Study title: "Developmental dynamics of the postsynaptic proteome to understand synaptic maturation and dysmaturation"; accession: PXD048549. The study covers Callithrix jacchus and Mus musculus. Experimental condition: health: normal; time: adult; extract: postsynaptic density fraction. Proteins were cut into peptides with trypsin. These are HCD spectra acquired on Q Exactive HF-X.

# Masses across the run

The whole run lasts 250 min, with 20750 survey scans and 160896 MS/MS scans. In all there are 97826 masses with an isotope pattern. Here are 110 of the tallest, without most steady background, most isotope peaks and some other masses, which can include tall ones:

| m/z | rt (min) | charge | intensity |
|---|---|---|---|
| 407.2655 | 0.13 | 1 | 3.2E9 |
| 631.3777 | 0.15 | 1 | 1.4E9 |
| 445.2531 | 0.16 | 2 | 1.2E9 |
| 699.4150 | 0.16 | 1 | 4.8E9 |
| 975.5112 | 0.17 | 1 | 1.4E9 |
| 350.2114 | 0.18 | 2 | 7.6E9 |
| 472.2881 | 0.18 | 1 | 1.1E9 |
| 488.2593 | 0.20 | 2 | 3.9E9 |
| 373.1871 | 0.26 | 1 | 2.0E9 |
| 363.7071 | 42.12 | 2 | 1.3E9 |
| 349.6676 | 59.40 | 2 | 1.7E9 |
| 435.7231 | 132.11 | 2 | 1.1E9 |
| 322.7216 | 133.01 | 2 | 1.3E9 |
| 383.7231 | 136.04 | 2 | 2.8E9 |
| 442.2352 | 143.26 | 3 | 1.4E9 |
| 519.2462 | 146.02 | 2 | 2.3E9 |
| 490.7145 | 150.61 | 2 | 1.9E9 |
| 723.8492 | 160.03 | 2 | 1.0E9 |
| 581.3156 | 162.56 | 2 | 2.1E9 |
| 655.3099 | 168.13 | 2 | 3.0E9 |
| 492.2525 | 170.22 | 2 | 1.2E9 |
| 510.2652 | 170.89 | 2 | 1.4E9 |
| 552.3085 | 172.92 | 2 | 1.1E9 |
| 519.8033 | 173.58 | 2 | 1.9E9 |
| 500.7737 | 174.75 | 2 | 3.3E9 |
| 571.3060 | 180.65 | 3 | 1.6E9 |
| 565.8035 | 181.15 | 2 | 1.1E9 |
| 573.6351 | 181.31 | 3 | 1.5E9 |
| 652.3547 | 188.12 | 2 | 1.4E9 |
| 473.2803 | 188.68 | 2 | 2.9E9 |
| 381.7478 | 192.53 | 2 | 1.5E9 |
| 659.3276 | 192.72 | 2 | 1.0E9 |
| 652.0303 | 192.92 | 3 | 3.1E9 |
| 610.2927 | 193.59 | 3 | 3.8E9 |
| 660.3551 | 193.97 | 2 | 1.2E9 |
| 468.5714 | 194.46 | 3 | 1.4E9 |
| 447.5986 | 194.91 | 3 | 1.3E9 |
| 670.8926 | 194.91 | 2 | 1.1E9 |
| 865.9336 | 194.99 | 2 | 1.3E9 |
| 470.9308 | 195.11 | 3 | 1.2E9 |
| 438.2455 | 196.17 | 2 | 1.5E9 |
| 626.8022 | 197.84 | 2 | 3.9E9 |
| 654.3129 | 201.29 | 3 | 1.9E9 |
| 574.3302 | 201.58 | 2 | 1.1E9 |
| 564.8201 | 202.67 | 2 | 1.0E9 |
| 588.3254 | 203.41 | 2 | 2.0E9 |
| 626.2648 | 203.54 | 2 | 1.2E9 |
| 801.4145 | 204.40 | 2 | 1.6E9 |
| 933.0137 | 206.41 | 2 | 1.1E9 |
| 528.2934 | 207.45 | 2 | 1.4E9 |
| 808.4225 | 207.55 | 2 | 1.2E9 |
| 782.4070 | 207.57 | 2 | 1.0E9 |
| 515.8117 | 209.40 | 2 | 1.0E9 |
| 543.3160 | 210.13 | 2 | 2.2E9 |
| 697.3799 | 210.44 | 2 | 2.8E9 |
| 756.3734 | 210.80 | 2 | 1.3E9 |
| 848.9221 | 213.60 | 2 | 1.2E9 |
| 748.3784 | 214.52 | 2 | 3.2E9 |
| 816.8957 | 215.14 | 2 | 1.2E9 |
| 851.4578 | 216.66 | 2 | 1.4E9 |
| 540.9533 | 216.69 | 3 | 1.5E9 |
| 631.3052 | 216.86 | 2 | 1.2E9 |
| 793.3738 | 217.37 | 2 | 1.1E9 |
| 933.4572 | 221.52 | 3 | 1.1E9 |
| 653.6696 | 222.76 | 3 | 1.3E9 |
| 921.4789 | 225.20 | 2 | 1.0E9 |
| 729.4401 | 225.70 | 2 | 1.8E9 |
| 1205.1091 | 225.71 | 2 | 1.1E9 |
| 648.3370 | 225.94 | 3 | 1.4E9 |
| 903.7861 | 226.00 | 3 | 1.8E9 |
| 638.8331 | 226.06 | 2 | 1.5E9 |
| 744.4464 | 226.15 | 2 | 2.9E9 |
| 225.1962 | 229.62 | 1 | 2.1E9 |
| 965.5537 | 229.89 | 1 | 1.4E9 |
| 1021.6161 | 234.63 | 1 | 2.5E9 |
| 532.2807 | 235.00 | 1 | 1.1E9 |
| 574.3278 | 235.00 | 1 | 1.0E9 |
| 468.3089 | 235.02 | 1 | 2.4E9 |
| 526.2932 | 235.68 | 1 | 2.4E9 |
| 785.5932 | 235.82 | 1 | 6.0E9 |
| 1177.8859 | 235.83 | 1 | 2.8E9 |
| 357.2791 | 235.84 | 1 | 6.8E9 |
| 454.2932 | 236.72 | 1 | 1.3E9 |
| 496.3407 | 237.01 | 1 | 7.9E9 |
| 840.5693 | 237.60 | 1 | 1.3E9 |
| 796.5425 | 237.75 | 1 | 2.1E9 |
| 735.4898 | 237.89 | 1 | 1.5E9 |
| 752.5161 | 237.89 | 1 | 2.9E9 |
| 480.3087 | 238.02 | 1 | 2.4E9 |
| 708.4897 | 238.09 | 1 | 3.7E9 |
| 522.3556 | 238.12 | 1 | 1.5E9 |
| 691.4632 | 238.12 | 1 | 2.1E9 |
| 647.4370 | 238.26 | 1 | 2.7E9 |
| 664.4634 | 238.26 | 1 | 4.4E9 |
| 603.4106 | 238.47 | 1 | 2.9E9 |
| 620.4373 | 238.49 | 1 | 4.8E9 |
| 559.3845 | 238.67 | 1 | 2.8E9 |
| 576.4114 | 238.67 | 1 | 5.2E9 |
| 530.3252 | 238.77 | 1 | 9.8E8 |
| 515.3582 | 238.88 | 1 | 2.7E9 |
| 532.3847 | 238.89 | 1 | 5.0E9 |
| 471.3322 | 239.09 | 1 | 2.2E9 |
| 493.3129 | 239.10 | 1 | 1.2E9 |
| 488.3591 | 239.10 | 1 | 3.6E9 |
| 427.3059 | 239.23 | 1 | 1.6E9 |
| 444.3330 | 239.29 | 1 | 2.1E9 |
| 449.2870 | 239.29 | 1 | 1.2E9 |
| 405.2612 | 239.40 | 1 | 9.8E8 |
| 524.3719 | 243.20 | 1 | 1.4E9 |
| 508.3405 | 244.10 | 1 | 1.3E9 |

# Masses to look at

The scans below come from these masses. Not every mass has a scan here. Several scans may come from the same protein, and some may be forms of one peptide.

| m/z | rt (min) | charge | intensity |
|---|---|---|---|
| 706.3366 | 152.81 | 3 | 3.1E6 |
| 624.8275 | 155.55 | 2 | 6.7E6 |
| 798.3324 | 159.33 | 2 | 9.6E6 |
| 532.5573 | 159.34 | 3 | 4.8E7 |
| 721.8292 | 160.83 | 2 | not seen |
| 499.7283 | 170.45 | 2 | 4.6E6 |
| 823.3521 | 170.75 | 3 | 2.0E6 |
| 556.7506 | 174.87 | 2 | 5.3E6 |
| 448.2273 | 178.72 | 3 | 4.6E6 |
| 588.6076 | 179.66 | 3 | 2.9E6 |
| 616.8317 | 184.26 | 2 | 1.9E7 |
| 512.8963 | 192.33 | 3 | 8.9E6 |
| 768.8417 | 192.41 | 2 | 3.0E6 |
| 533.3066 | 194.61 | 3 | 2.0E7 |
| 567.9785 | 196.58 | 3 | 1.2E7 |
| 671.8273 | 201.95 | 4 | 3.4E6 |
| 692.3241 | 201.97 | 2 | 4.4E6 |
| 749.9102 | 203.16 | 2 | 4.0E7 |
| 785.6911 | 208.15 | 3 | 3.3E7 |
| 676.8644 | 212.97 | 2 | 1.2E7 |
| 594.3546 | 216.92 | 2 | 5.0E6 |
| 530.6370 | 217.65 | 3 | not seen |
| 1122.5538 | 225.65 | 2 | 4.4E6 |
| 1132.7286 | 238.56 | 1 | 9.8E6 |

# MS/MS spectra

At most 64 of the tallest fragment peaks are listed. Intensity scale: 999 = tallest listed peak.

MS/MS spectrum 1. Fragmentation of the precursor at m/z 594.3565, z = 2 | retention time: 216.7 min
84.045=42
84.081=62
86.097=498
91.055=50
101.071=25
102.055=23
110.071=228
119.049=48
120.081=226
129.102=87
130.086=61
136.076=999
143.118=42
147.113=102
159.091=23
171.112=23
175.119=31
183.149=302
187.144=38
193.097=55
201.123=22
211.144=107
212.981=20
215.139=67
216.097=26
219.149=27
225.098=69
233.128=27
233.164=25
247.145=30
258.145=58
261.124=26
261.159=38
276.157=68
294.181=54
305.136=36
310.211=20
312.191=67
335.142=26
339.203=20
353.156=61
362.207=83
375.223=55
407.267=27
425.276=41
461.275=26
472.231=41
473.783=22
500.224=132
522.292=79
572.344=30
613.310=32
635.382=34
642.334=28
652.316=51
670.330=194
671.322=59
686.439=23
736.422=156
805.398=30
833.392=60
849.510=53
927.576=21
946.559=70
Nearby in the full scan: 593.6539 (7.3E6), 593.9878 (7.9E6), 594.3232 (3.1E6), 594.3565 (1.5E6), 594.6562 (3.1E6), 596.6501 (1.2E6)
Best match: YPLQLAELLK, 0.80
Fragment assignments: {"imm. E-H2O": 84.045, "imm. K-NH3": 84.081, "imm. L/I": 86.097, "imm. Q": 101.071, "imm. E": 102.055, "y1-H2O": 129.102, "y1-NH3": 130.086, "imm. Y": 136.076, "y1": 147.113, "a2": 233.128, "b2": 261.124, "int PLQ": 339.203, "y6": 686.439, "y8": 927.576}

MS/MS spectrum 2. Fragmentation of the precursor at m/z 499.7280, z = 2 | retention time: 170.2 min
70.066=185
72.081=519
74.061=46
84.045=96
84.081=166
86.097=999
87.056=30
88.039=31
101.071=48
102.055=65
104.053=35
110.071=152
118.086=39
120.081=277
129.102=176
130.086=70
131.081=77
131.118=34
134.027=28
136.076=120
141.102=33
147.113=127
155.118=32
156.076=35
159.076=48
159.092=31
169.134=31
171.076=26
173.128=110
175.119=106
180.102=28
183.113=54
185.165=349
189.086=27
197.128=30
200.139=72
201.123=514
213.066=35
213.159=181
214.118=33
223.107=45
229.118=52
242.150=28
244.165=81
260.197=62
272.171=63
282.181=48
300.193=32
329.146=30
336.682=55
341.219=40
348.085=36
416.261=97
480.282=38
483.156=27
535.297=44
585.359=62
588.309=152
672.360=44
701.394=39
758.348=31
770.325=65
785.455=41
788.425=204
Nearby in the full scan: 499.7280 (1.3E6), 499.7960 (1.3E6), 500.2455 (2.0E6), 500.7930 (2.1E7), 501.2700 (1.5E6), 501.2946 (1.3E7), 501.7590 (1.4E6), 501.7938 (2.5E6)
Best match: DIC[Carboxymethyl]EGYLK, 0.95
Fragment assignments: {"imm. E-H2O": 84.045, "imm. K-NH3": 84.081, "imm. L/I": 86.097, "a1": 88.039, "imm. E": 102.055, "y1-H2O": 129.102, "y1-NH3": 130.086, "imm. Y": 136.076, "y1": 147.113, "a2": 201.123, "b2": 229.118, "y2": 260.197, "int C[Carboxymethyl]EG": 348.085, "y4": 480.282}

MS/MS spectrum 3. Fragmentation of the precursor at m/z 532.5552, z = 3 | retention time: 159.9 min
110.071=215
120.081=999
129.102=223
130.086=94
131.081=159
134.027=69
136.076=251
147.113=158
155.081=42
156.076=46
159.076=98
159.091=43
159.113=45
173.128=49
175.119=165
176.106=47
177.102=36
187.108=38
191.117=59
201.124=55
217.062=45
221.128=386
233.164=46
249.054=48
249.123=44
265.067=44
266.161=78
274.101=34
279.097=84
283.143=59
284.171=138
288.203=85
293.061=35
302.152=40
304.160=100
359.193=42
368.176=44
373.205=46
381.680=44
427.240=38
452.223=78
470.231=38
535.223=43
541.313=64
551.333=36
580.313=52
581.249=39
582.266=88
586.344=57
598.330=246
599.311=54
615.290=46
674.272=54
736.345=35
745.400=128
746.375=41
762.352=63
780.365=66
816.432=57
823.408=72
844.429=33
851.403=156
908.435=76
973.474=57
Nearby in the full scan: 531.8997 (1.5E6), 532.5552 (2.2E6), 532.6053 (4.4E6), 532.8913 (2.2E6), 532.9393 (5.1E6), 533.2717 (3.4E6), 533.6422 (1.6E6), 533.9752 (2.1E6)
Best match: TFYDC[Carboxymethyl]PEKDYEK, 0.90
Fragment assignments: {"imm. F": 120.081, "y1-H2O": 129.102, "y1-NH3": 130.086, "imm. Y": 136.076, "y1": 147.113, "a2": 221.128, "b2": 249.123, "y8^2": 535.223, "y10^2": 674.272, "y7": 908.435}

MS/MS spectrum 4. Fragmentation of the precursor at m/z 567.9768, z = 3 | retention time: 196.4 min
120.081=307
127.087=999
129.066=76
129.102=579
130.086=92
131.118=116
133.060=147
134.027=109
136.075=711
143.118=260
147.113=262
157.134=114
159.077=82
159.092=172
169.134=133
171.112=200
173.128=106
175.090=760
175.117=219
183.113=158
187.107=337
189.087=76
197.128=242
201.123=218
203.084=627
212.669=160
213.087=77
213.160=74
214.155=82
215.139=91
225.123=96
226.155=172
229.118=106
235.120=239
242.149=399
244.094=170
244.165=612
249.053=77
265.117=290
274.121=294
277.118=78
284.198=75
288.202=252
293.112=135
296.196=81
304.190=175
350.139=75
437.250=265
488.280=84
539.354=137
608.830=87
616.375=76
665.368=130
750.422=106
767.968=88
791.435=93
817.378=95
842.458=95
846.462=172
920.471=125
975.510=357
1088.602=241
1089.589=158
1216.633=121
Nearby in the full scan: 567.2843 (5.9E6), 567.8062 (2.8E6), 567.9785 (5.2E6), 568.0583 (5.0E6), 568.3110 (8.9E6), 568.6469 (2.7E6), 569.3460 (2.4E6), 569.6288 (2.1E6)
Best match: AMAVLQIETEKAELR, 0.99
Fragment assignments: {"a2": 175.090, "y1": 175.117, "b2": 203.084, "b3": 274.121, "int AVL": 284.198, "y2": 288.202, "y4": 488.280, "y10^2": 608.830, "y5": 616.375, "y11^2": 665.368, "y13^2": 750.422, "y7": 846.462, "y8": 975.510, "y9": 1088.602, "y10": 1216.633}

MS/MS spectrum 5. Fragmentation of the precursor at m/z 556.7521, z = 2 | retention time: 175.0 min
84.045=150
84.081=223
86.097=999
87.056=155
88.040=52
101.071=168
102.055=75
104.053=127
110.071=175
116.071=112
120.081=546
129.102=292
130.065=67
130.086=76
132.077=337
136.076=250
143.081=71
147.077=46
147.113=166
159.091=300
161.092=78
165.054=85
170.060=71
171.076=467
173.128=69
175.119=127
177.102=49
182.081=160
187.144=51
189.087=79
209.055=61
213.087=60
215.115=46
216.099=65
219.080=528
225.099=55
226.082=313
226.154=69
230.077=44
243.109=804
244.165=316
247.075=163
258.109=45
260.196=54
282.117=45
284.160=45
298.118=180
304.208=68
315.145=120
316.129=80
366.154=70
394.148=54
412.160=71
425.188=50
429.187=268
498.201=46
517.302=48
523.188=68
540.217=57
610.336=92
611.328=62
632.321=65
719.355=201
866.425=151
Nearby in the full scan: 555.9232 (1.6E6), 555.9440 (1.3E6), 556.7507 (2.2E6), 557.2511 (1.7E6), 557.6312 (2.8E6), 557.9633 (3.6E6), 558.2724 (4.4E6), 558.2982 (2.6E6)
Best match: DMFSDEQLK, 0.99
Fragment assignments: {"imm. E-H2O": 84.045, "imm. K-NH3": 84.081, "imm. L/I": 86.097, "a1": 88.040, "imm. Q": 101.071, "imm. E": 102.055, "imm. M": 104.053, "imm. F": 120.081, "y1-H2O": 129.102, "y1-NH3": 130.086, "y1": 147.113, "a2": 219.080, "b2": 247.075, "y2": 260.196, "b3": 394.148, "y4": 517.302, "y5": 632.321, "y6": 719.355, "y7": 866.425}

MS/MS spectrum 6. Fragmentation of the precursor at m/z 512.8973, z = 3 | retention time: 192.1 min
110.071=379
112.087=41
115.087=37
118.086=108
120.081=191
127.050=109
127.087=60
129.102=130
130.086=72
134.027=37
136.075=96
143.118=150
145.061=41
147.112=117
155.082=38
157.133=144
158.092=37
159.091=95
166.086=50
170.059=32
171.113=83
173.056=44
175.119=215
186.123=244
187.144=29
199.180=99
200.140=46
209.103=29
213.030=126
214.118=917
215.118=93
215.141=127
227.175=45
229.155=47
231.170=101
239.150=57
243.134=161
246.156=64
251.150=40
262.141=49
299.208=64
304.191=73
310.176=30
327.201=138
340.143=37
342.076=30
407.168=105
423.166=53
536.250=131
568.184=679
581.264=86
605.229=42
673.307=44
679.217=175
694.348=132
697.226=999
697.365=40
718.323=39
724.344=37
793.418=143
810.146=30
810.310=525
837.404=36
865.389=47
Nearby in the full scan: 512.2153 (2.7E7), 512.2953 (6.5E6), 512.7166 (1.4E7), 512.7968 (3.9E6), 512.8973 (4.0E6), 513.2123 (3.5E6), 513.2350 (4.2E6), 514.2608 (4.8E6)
Best match: GDGPWYHFDTVDK, 0.90
Fragment assignments: {"imm. H": 110.071, "imm. F": 120.081, "y1-H2O": 129.102, "y1-NH3": 130.086, "imm. Y": 136.075, "a2": 145.061, "y1": 147.112, "imm. W": 159.091, "b2": 173.056, "y2": 262.141, "b7^2": 407.168, "y6": 724.344}

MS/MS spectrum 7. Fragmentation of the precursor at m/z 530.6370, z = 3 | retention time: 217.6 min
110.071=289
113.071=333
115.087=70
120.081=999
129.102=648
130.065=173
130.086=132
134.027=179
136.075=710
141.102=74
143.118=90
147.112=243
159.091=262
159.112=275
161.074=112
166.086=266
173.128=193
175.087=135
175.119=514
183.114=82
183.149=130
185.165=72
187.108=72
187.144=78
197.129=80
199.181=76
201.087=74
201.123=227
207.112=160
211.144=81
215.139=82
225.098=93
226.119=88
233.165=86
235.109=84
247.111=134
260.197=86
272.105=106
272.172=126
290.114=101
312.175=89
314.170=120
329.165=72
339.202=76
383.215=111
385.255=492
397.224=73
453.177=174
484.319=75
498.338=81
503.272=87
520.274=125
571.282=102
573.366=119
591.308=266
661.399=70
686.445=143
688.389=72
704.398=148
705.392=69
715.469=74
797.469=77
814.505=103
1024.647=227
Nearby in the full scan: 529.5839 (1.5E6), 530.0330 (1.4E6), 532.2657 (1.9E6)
Best match: IC[Carboxymethyl]KYPLQLAELLK, 0.99
Fragment assignments: {"y1-H2O": 129.102, "y1-NH3": 130.086, "imm. Y": 136.075, "y1": 147.112, "y3^2": 187.144, "a2": 247.111, "y2": 260.197, "y4-H2O": 484.319, "y5": 573.366, "y6": 686.445, "y7-NH3": 797.469, "y7": 814.505, "y9": 1024.647}

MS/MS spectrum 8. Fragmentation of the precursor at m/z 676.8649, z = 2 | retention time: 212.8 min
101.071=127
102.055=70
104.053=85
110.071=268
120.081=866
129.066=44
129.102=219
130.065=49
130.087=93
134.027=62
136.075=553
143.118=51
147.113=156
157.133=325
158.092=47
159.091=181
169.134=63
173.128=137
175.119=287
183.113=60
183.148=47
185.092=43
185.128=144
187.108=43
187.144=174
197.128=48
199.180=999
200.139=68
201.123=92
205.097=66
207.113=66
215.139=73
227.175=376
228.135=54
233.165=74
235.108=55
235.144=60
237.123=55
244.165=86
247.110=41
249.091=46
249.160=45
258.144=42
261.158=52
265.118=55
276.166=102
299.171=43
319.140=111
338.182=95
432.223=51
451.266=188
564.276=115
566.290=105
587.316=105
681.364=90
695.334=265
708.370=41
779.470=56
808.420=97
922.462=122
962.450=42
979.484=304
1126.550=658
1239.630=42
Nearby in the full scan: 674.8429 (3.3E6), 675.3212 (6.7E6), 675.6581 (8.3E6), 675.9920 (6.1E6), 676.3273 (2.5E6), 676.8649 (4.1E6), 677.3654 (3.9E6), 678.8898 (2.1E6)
Best match: IIFGNIEDIYR, 0.99
Fragment assignments: {"imm. E": 102.055, "imm. F": 120.081, "imm. Y": 136.075, "y1-NH3": 158.092, "y1": 175.119, "a2": 199.180, "int NI-CO": 200.139, "int FG": 205.097, "b2": 227.175, "int NI": 228.135, "int IF-CO": 233.165, "int IF": 261.158, "int FGN": 319.140, "y2": 338.182, "int IFGN": 432.223, "y3": 451.266, "y4": 566.290, "y5": 695.334, "y6": 808.420, "y7": 922.462, "y8-NH3": 962.450, "y8": 979.484, "y9": 1126.550, "y10": 1239.630}

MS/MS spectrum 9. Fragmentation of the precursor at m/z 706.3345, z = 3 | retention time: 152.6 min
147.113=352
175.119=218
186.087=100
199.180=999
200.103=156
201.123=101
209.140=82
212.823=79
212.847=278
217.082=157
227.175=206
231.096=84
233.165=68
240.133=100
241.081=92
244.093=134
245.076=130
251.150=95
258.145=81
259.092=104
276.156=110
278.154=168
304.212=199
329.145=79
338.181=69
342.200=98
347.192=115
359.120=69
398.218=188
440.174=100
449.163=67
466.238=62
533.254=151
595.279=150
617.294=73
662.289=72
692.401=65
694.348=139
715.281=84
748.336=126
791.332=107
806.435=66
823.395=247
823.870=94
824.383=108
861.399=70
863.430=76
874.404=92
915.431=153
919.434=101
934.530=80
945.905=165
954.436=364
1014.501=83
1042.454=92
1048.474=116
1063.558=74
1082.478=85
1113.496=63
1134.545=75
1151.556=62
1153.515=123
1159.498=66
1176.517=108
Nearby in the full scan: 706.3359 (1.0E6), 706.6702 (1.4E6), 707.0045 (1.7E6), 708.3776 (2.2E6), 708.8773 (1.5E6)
Best match: LLDENENLQEKEEGEAEK, 0.99
Fragment assignments: {"y1": 147.113, "a2": 199.180, "b2": 227.175, "y2-H2O": 258.145, "y2": 276.156, "b3": 342.200, "y3": 347.192, "int DEN": 359.120, "y5": 533.254, "y6": 662.289, "y7": 791.332, "y14^2": 823.870, "y8": 919.434, "y16^2": 945.905, "y9": 1048.474, "y10-NH3": 1159.498, "y10": 1176.517}
Apparently also in the isolation window: EEAQMEVEQYR, charge 2, m/z 706.31; its peaks: y1 175.119, b2 259.092, y2 338.181, y3 466.238, y4 595.279, y5 694.348, y6 823.395, y7 954.436

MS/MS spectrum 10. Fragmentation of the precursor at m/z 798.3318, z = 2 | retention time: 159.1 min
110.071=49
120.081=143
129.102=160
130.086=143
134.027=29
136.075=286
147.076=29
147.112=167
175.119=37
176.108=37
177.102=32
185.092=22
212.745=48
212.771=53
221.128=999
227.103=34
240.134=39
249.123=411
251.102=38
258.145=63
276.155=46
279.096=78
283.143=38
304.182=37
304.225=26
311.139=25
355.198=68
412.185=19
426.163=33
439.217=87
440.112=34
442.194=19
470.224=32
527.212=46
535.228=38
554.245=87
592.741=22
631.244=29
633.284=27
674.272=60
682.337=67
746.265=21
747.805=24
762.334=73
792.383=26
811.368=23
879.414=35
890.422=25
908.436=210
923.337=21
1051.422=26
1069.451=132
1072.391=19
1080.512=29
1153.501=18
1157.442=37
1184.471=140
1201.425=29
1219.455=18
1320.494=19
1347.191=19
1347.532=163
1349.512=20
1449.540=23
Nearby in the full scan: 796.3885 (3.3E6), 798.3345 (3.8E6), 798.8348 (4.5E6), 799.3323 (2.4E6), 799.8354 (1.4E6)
The same neutral mass as scan 3, at another charge. Recurring here: that scan's b2, y1, y7, y8^2 and y10^2.
Best match: TFYDC[Carboxymethyl]PEKDYEK, 0.99
Fragment assignments: {"imm. F": 120.081, "y1-H2O": 129.102, "y1-NH3": 130.086, "imm. Y": 136.075, "y1": 147.112, "a2": 221.128, "int PE": 227.103, "b2": 249.123, "int YD-CO": 251.102, "y2-H2O": 258.145, "y2": 276.155, "int YD": 279.096, "int FY-CO": 283.143, "int FY": 311.139, "int PEK": 355.198, "b3": 412.185, "int FYD": 426.163, "y3": 439.217, "int YDC[Carboxymethyl]": 440.112, "int PEKD": 470.224, "b4": 527.212, "y8^2": 535.228, "y4": 554.245, "y9^2": 592.741, "int PEKDY": 633.284, "y10^2": 674.272, "y5": 682.337, "y11^2": 747.805, "y7-H2O": 890.422, "y7": 908.436, "y8": 1069.451, "b9": 1157.442, "y9": 1184.471, "b10": 1320.494, "y10": 1347.532, "b11": 1449.540}

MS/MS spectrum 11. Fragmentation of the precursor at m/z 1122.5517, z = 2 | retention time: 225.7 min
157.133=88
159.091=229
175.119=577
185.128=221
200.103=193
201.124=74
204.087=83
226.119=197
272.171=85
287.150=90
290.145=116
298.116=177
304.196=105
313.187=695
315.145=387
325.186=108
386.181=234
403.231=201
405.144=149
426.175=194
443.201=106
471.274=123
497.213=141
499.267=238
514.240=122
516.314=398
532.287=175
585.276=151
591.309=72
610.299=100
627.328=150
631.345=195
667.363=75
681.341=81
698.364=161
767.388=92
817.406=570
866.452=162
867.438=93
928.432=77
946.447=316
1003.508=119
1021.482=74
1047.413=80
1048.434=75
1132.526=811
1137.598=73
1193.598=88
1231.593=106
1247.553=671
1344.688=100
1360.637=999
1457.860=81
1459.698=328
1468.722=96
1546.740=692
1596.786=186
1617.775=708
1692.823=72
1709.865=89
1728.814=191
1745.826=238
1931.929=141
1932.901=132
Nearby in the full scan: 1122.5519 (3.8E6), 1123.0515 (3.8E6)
Best match: IAQWQASVLDWEGEDILDR, 0.99
Fragment assignments: {"a2": 157.133, "imm. W": 159.091, "y1": 175.119, "b2": 185.128, "int AQ": 200.103, "int QW-CO": 287.150, "y2": 290.145, "b3": 313.187, "int QW": 315.145, "int AQW": 386.181, "y3": 403.231, "int QWQ": 443.201, "a4": 471.274, "b4": 499.267, "int AQWQ": 514.240, "y4": 516.314, "b5-NH3": 610.299, "b5": 627.328, "y5": 631.345, "b6-NH3": 681.341, "b6": 698.364, "b7-H2O": 767.388, "y7": 817.406, "b8-H2O": 866.452, "b8-NH3": 867.438, "y8-H2O": 928.432, "y8": 946.447, "y17-H2O^2": 1021.482, "y9": 1132.526, "y10": 1247.553, "y11": 1360.637, "y12": 1459.698, "y13": 1546.740, "y14": 1617.775, "y15": 1745.826, "y16": 1931.929}

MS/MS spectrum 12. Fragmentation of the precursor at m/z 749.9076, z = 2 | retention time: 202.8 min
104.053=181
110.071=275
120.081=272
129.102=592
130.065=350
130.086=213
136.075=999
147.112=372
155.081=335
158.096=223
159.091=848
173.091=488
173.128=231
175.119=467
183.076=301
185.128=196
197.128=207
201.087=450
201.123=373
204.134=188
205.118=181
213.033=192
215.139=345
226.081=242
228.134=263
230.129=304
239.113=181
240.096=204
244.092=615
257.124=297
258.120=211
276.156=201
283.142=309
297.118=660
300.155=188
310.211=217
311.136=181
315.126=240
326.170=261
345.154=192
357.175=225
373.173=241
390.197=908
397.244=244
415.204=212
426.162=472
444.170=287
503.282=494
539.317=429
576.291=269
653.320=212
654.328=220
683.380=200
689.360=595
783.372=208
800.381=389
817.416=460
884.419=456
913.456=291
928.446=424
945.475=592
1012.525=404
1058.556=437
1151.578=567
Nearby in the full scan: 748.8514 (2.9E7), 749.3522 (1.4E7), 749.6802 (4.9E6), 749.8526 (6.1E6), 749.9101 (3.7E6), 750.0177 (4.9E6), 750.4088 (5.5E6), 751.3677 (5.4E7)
Best match: unassigned
Seems to contain ions of: WASLADSYSDPGLTEDGLGHR, charge 3, m/z 749.69; its peaks: y1 175.119, b3 345.154, y6 654.328, y7 783.372, y8 884.419, y11 1151.578

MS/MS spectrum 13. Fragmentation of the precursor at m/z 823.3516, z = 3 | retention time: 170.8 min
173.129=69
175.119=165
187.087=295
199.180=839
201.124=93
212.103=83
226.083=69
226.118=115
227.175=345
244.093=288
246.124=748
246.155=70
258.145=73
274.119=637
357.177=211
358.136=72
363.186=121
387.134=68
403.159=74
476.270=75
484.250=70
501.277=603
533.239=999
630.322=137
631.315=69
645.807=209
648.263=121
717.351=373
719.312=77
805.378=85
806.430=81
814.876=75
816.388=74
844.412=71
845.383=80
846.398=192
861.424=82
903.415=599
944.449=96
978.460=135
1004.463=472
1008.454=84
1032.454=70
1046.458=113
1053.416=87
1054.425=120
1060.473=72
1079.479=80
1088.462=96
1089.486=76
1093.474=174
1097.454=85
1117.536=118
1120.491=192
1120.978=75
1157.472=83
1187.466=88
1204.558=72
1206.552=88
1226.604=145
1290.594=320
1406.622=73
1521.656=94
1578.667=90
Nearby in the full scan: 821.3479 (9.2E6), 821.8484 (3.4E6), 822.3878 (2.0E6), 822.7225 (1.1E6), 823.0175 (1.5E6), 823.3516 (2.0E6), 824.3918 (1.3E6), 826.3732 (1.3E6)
Best match: SWEDNQQGDEALDTTKDPC[Carboxymethyl]QK isolated at M+2, 0.85 or SWEDN[Deamidated]QQGDEALDTTKDPC[Carboxymethyl]QK isolated at M+1, 0.10
Fragment assignments, taking the likeliest candidate: {"a2": 246.124, "y2-NH3": 258.145, "b2": 274.119, "int DNQ": 358.136, "int PC[Carboxymethyl]Q": 387.134, "b3": 403.159, "y4": 533.239, "y5": 648.263, "y15-NH3^2": 845.383, "y8": 978.460, "y18^2": 1032.454, "y19-NH3^2": 1088.462, "y9": 1093.474, "y10": 1206.552, "y12": 1406.622, "y13": 1521.656, "y14": 1578.667}

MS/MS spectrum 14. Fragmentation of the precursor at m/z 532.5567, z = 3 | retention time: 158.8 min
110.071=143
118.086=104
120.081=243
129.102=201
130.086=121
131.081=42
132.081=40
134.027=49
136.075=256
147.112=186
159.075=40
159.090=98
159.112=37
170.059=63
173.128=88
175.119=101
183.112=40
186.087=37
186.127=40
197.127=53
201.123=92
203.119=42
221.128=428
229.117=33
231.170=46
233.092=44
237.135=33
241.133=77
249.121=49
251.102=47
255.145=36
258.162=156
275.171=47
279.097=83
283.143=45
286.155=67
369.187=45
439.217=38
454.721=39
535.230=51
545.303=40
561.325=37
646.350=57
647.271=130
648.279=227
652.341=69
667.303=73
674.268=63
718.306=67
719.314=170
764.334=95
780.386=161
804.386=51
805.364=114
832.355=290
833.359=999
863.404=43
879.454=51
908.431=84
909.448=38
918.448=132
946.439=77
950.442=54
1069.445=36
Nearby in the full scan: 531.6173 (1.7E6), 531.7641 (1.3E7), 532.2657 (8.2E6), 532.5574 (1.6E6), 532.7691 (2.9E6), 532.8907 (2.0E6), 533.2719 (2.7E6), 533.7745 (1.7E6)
Same neutral mass as scan 10, in a different charge state and at about the same time. Shared peaks include that scan's b2, y1, y3, y7, y8, y8^2 and y10^2.
Best match: TFYDC[Carboxymethyl]PEKDYEK, 0.90
Fragment assignments: {"imm. F": 120.081, "y1-H2O": 129.102, "y1-NH3": 130.086, "imm. Y": 136.075, "y1": 147.112, "a2": 221.128, "b2": 249.121, "y3": 439.217, "y7^2": 454.721, "y8^2": 535.230, "y10^2": 674.268, "y7": 908.431, "y8": 1069.445}

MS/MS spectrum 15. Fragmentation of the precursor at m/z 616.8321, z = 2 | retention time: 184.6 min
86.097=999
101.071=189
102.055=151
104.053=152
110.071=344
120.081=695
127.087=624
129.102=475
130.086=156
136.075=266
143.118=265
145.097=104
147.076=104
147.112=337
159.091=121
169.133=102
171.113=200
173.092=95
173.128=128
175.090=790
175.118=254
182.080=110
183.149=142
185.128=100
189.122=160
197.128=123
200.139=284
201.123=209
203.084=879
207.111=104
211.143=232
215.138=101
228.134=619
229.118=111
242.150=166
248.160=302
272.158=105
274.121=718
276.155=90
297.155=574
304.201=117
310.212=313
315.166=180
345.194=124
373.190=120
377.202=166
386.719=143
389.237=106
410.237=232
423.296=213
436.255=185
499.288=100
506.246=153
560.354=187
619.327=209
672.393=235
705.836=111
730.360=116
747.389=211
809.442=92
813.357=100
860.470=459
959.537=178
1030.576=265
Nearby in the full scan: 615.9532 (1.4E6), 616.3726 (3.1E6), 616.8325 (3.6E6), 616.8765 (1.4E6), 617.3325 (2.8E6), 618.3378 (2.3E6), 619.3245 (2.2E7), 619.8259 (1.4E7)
Against scan 4, this peptide measures about 469.26 Da lighter. Shared peaks include that scan's b2 and b3. Moved by the same mass: scan 4's y5 to 147.112 (y1 here), y7 to 377.202 (y3 here), y8 to 506.246 (y4 here), y10 to 747.389 (y6 here).
Best match: AMAVLQIETEK, 0.99
Fragment assignments: {"imm. L/I": 86.097, "imm. Q": 101.071, "imm. E": 102.055, "imm. M": 104.053, "y1-H2O": 129.102, "y1-NH3": 130.086, "y1": 147.112, "a2": 175.090, "b2": 203.084, "b3": 274.121, "y2": 276.155, "a4": 345.194, "b4": 373.190, "y3": 377.202, "y4": 506.246, "y5": 619.327, "y6-NH3": 730.360, "y6": 747.389, "y7": 860.470, "y8": 959.537, "y9": 1030.576}

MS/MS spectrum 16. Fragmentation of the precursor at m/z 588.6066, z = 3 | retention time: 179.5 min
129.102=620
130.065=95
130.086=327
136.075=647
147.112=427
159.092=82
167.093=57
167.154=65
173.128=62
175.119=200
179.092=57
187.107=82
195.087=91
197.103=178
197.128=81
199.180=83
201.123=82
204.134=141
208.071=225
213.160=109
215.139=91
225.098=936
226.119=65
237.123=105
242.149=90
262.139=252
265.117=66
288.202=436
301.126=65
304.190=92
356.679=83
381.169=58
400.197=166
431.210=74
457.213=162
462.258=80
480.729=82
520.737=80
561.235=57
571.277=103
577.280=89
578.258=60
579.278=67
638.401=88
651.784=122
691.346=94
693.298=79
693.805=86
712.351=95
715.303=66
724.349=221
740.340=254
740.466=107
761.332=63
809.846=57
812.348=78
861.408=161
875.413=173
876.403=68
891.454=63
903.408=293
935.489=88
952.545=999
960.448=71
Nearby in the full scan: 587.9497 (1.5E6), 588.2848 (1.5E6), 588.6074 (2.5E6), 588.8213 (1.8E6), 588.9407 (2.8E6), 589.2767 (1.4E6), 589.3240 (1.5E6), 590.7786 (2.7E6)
Compared with scan 6, this peptide measures about 227.13 Da heavier. Recurring here: that scan's y1, y2 and y6. Moved by the same mass, divided by the ion's charge: scan 6's b7^2 to 520.737 (b9^2 here).
Best match: ARGDGPWYHFDTVDK, 0.90
Fragment assignments: {"y1-H2O": 129.102, "y1-NH3": 130.086, "imm. Y": 136.075, "y1": 147.112, "imm. W": 159.092, "y2": 262.139, "b4": 400.197, "y7^2": 431.210, "b5": 457.213, "y4": 462.258, "b9^2": 520.737, "y5": 577.280, "b11^2": 651.784, "b12-H2O^2": 693.298, "b12-H2O^2 iso1": 693.805, "a7": 712.351, "y6": 724.349, "b7": 740.340, "y7": 861.408, "a8": 875.413, "b8": 903.408}

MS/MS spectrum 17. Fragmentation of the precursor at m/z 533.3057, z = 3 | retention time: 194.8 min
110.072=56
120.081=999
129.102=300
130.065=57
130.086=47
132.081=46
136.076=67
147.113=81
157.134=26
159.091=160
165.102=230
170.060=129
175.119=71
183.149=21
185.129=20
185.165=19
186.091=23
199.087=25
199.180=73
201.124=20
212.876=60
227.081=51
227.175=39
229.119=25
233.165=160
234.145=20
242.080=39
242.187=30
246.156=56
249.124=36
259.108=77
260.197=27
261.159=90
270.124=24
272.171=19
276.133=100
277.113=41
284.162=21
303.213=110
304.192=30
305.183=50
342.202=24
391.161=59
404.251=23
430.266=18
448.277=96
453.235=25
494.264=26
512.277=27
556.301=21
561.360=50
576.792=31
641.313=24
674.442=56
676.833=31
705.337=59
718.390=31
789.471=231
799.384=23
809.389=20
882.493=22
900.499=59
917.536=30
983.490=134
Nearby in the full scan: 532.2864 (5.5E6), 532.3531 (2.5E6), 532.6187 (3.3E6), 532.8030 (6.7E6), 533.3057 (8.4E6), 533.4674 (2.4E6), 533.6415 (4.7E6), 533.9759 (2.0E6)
Best match: LFIIKPTGFYDKR, 0.90
Fragment assignments: {"imm. F": 120.081, "imm. Y": 136.076, "y1": 175.119, "a2": 233.165, "b2": 261.159, "y2": 303.213, "y9^2": 556.301, "y8": 983.490}
Apparently also in the isolation window: FQDLISTIK, charge 2, m/z 532.80; its peaks: y1 147.113, y2 260.197, b2 276.133, b3 391.161, y4 448.277, y5 561.360, y6 674.442, y7 789.471

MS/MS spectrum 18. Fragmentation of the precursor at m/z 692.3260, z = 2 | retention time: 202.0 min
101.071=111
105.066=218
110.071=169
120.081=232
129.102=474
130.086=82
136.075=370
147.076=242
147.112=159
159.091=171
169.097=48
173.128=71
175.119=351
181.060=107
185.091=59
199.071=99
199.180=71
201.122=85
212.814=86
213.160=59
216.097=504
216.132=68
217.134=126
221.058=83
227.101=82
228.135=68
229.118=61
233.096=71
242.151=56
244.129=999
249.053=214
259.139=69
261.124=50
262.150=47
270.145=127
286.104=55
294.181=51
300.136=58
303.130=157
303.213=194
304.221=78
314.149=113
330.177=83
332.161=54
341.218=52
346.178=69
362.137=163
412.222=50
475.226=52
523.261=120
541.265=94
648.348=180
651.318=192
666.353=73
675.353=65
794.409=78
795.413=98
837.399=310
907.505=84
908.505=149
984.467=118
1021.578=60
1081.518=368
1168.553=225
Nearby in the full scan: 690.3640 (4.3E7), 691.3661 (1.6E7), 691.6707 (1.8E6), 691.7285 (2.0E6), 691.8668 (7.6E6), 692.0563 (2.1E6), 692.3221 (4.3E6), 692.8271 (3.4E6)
Best match: SQSPFWQNFSR, 0.99
Fragment assignments: {"imm. Q": 101.071, "imm. F": 120.081, "imm. W": 159.091, "y1": 175.119, "b2-NH3": 199.071, "b2": 216.097, "y2": 262.150, "b3-NH3": 286.104, "b3": 303.130, "int SPF-H2O": 314.149, "int SPF": 332.161, "y4": 523.261, "y8^2": 541.265, "y5": 651.318, "y6": 837.399, "y7": 984.467, "y8": 1081.518, "y9": 1168.553}

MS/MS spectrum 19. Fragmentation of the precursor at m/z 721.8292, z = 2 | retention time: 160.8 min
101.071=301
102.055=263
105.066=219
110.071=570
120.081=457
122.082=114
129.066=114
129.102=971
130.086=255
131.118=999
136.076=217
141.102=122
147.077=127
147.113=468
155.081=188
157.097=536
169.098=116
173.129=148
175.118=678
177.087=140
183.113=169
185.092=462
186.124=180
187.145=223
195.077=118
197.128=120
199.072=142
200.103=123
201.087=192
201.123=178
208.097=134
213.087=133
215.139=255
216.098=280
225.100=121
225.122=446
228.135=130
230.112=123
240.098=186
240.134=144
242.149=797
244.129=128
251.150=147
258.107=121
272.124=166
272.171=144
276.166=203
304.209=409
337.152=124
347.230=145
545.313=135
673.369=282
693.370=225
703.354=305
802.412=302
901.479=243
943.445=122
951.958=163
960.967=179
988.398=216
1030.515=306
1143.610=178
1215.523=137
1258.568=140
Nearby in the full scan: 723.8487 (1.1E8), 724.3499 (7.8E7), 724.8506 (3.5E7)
Best match: SPSSC[Carboxymethyl]NDLYATVK, 0.90
Fragment assignments: {"y1-H2O": 129.102, "y1-NH3": 130.086, "imm. Y": 136.076, "y1": 147.113, "a2": 157.097, "b2": 185.092, "a3": 244.129, "b3": 272.124, "y3": 347.230, "y11": 1258.568}

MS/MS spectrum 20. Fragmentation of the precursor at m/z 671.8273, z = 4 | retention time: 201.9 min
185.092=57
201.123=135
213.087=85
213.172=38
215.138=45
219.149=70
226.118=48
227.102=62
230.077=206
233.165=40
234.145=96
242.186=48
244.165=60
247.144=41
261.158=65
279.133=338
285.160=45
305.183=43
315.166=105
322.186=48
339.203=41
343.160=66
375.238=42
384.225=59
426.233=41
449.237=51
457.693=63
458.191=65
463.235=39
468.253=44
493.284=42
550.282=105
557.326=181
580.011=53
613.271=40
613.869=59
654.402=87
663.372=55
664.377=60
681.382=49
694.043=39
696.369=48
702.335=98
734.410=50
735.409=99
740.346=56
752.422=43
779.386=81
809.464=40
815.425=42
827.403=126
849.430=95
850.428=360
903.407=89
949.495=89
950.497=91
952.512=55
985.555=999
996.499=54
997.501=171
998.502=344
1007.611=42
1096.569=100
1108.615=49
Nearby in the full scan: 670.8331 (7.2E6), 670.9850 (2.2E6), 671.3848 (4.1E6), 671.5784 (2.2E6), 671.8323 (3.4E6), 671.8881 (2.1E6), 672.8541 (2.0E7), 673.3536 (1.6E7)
Best match: ARGDGPWYHFDTVDKELIDHSPK isolated at M+1, 0.80
Fragment assignments: {"y4-NH3^2": 226.118, "y2": 244.165, "y4": 468.253, "y6": 696.369, "b7": 740.346, "y7": 809.464, "b8": 903.407}

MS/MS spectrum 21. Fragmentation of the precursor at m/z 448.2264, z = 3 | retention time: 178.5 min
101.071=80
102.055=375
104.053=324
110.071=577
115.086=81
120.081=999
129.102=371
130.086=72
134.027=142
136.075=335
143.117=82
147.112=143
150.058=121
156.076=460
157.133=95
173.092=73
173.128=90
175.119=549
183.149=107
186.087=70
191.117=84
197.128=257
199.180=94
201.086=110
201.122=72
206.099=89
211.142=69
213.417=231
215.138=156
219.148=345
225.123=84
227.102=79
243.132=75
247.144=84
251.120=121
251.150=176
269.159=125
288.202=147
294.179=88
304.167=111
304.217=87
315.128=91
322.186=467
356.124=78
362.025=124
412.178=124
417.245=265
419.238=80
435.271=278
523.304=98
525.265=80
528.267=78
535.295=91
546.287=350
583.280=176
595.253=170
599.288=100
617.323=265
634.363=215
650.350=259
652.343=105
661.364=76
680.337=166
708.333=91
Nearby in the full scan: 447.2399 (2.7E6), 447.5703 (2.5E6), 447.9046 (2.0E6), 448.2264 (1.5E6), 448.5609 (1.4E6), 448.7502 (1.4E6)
Best match: EKPPC[Carboxymethyl]LAELER, 0.99
Fragment assignments: {"a1": 102.055, "y1": 175.119, "y3": 417.245, "y4": 546.287, "b5-H2O": 595.253, "y5": 617.323, "b6-H2O": 708.333}
Apparently also in the isolation window: ALHLPEPGQEIH, charge 3, m/z 447.57; its peaks: y1 156.076, y2 269.159, b3 322.186, b4 435.271, y5 583.280, b6 661.364, y6 680.337

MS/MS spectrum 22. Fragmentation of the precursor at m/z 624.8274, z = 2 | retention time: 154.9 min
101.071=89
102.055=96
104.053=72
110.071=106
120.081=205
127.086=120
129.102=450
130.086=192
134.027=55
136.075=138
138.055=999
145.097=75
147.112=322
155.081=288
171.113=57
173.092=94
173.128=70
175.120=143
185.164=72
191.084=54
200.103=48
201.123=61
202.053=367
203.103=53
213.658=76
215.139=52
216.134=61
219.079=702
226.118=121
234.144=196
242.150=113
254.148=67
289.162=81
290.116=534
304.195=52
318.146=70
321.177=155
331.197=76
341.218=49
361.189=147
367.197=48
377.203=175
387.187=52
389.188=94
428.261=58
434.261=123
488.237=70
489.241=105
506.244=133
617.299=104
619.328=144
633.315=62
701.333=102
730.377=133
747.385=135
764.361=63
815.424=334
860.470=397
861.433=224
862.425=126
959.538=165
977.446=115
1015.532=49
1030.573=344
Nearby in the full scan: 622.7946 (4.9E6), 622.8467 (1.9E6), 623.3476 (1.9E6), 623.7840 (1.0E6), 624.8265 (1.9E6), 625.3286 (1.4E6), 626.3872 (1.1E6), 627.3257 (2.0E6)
Compared with scan 15, this peptide measures about 15.99 Da heavier. Recurring here: that scan's y1, y3, y4, y5, y6, y7, y8 and y9. Moved by the same mass: that scan's b2 to 219.079, b3 to 290.116, b4 to 389.188.
Best match: AM[Oxidation]AVLQIETEK, 0.99
Fragment assignments: {"imm. Q": 101.071, "imm. E": 102.055, "imm. M": 104.053, "y1-H2O": 129.102, "y1-NH3": 130.086, "y1": 147.112, "b2-CH4SO": 155.081, "a2": 191.084, "b2": 219.079, "b3-CH4SO": 226.118, "b3": 290.116, "int M[Oxidation]AV": 318.146, "int VLQ": 341.218, "a4": 361.189, "y3": 377.203, "b4": 389.188, "y4-H2O": 488.237, "y4": 506.244, "y5": 619.328, "y6": 747.385, "y7": 860.470, "y8": 959.538, "y9": 1030.573}

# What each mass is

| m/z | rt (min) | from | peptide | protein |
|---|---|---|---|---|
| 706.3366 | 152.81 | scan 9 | LLDENENLQEKEEGEAEK | PAG1 |
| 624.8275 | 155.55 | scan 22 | AM[Oxidation]AVLQIETEK | NDUFB5 |
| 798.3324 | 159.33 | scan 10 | TFYDC[Carboxymethyl]PEKDYEK | NDUFB5 |
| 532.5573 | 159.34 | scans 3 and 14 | TFYDC[Carboxymethyl]PEKDYEK | NDUFB5 |
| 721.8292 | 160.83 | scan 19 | SPSSC[Carboxymethyl]NDLYATVK | PAG1 |
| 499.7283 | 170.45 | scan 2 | DIC[Carboxymethyl]EGYLK | ARHGEF9 |
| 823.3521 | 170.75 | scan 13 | SWEDNQQGDEALDTTKDPC[Carboxymethyl]QK isolated at M+2 | SPOCK2 |
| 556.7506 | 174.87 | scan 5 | DMFSDEQLK | ARHGEF9 |
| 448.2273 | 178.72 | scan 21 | EKPPC[Carboxymethyl]LAELER | SPOCK2 |
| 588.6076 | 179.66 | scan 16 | ARGDGPWYHFDTVDK | NDUFB5 |
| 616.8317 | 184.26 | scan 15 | AMAVLQIETEK | NDUFB5 |
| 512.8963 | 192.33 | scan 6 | GDGPWYHFDTVDK | NDUFB5 |
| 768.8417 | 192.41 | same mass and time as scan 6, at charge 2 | GDGPWYHFDTVDK | NDUFB5 |
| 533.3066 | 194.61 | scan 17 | LFIIKPTGFYDKR | NDUFB5 |
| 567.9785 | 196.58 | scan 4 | AMAVLQIETEKAELR | NDUFB5 |
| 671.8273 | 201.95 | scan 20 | ARGDGPWYHFDTVDKELIDHSPK isolated at M+1 (uncertain) | NDUFB5, if the peptide is right |
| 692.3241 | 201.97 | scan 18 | SQSPFWQNFSR | ARHGEF9 |
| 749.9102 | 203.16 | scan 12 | unknown | - |
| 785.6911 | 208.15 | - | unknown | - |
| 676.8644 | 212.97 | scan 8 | IIFGNIEDIYR | ARHGEF9 |
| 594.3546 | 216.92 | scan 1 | YPLQLAELLK (uncertain) | ARHGEF9 (or a close relative), if the peptide is right |
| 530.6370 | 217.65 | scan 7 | IC[Carboxymethyl]KYPLQLAELLK | ARHGEF9 (or a close relative) |
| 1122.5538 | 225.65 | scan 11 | IAQWQASVLDWEGEDILDR | ARHGEF9 |
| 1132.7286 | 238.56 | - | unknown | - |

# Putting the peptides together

- Scans 2, 5, 7, 8, 11 and 18: 6 peptides of Rho guanine nucleotide exchange factor 9 (ARHGEF9, A0A2R8M3M0). These scans cover residues 124-131, 138-157, 246-258, 297-315 and 500-510 of its 564 residues. 1 of the peptides could also come from a close relative. Scan 1 may belong here too.
- Scans 3, 4, 6, 10, 14, 15, 16, 17 and 22: 6 peptides of NADH dehydrogenase [ubiquinone] 1 beta subcomplex subunit 5, mitochondrial (NDUFB5, F7GBY2). These scans cover residues 54-66, 124-150 and 162-176 of its 189 residues. Scan 20 may belong here too.
- Scans 9 and 19: 2 peptides of Phosphoprotein associated with glycosphingolipid-enriched microdomains 1 (PAG1, F6S2K6). These scans cover residues 264-281 and 351-363 of its 432 residues.
- Scans 13 and 21: 2 peptides of Testican-2 (SPOCK2, U3CZB2). These scans cover residues 72-92 and 309-319 of its 424 residues.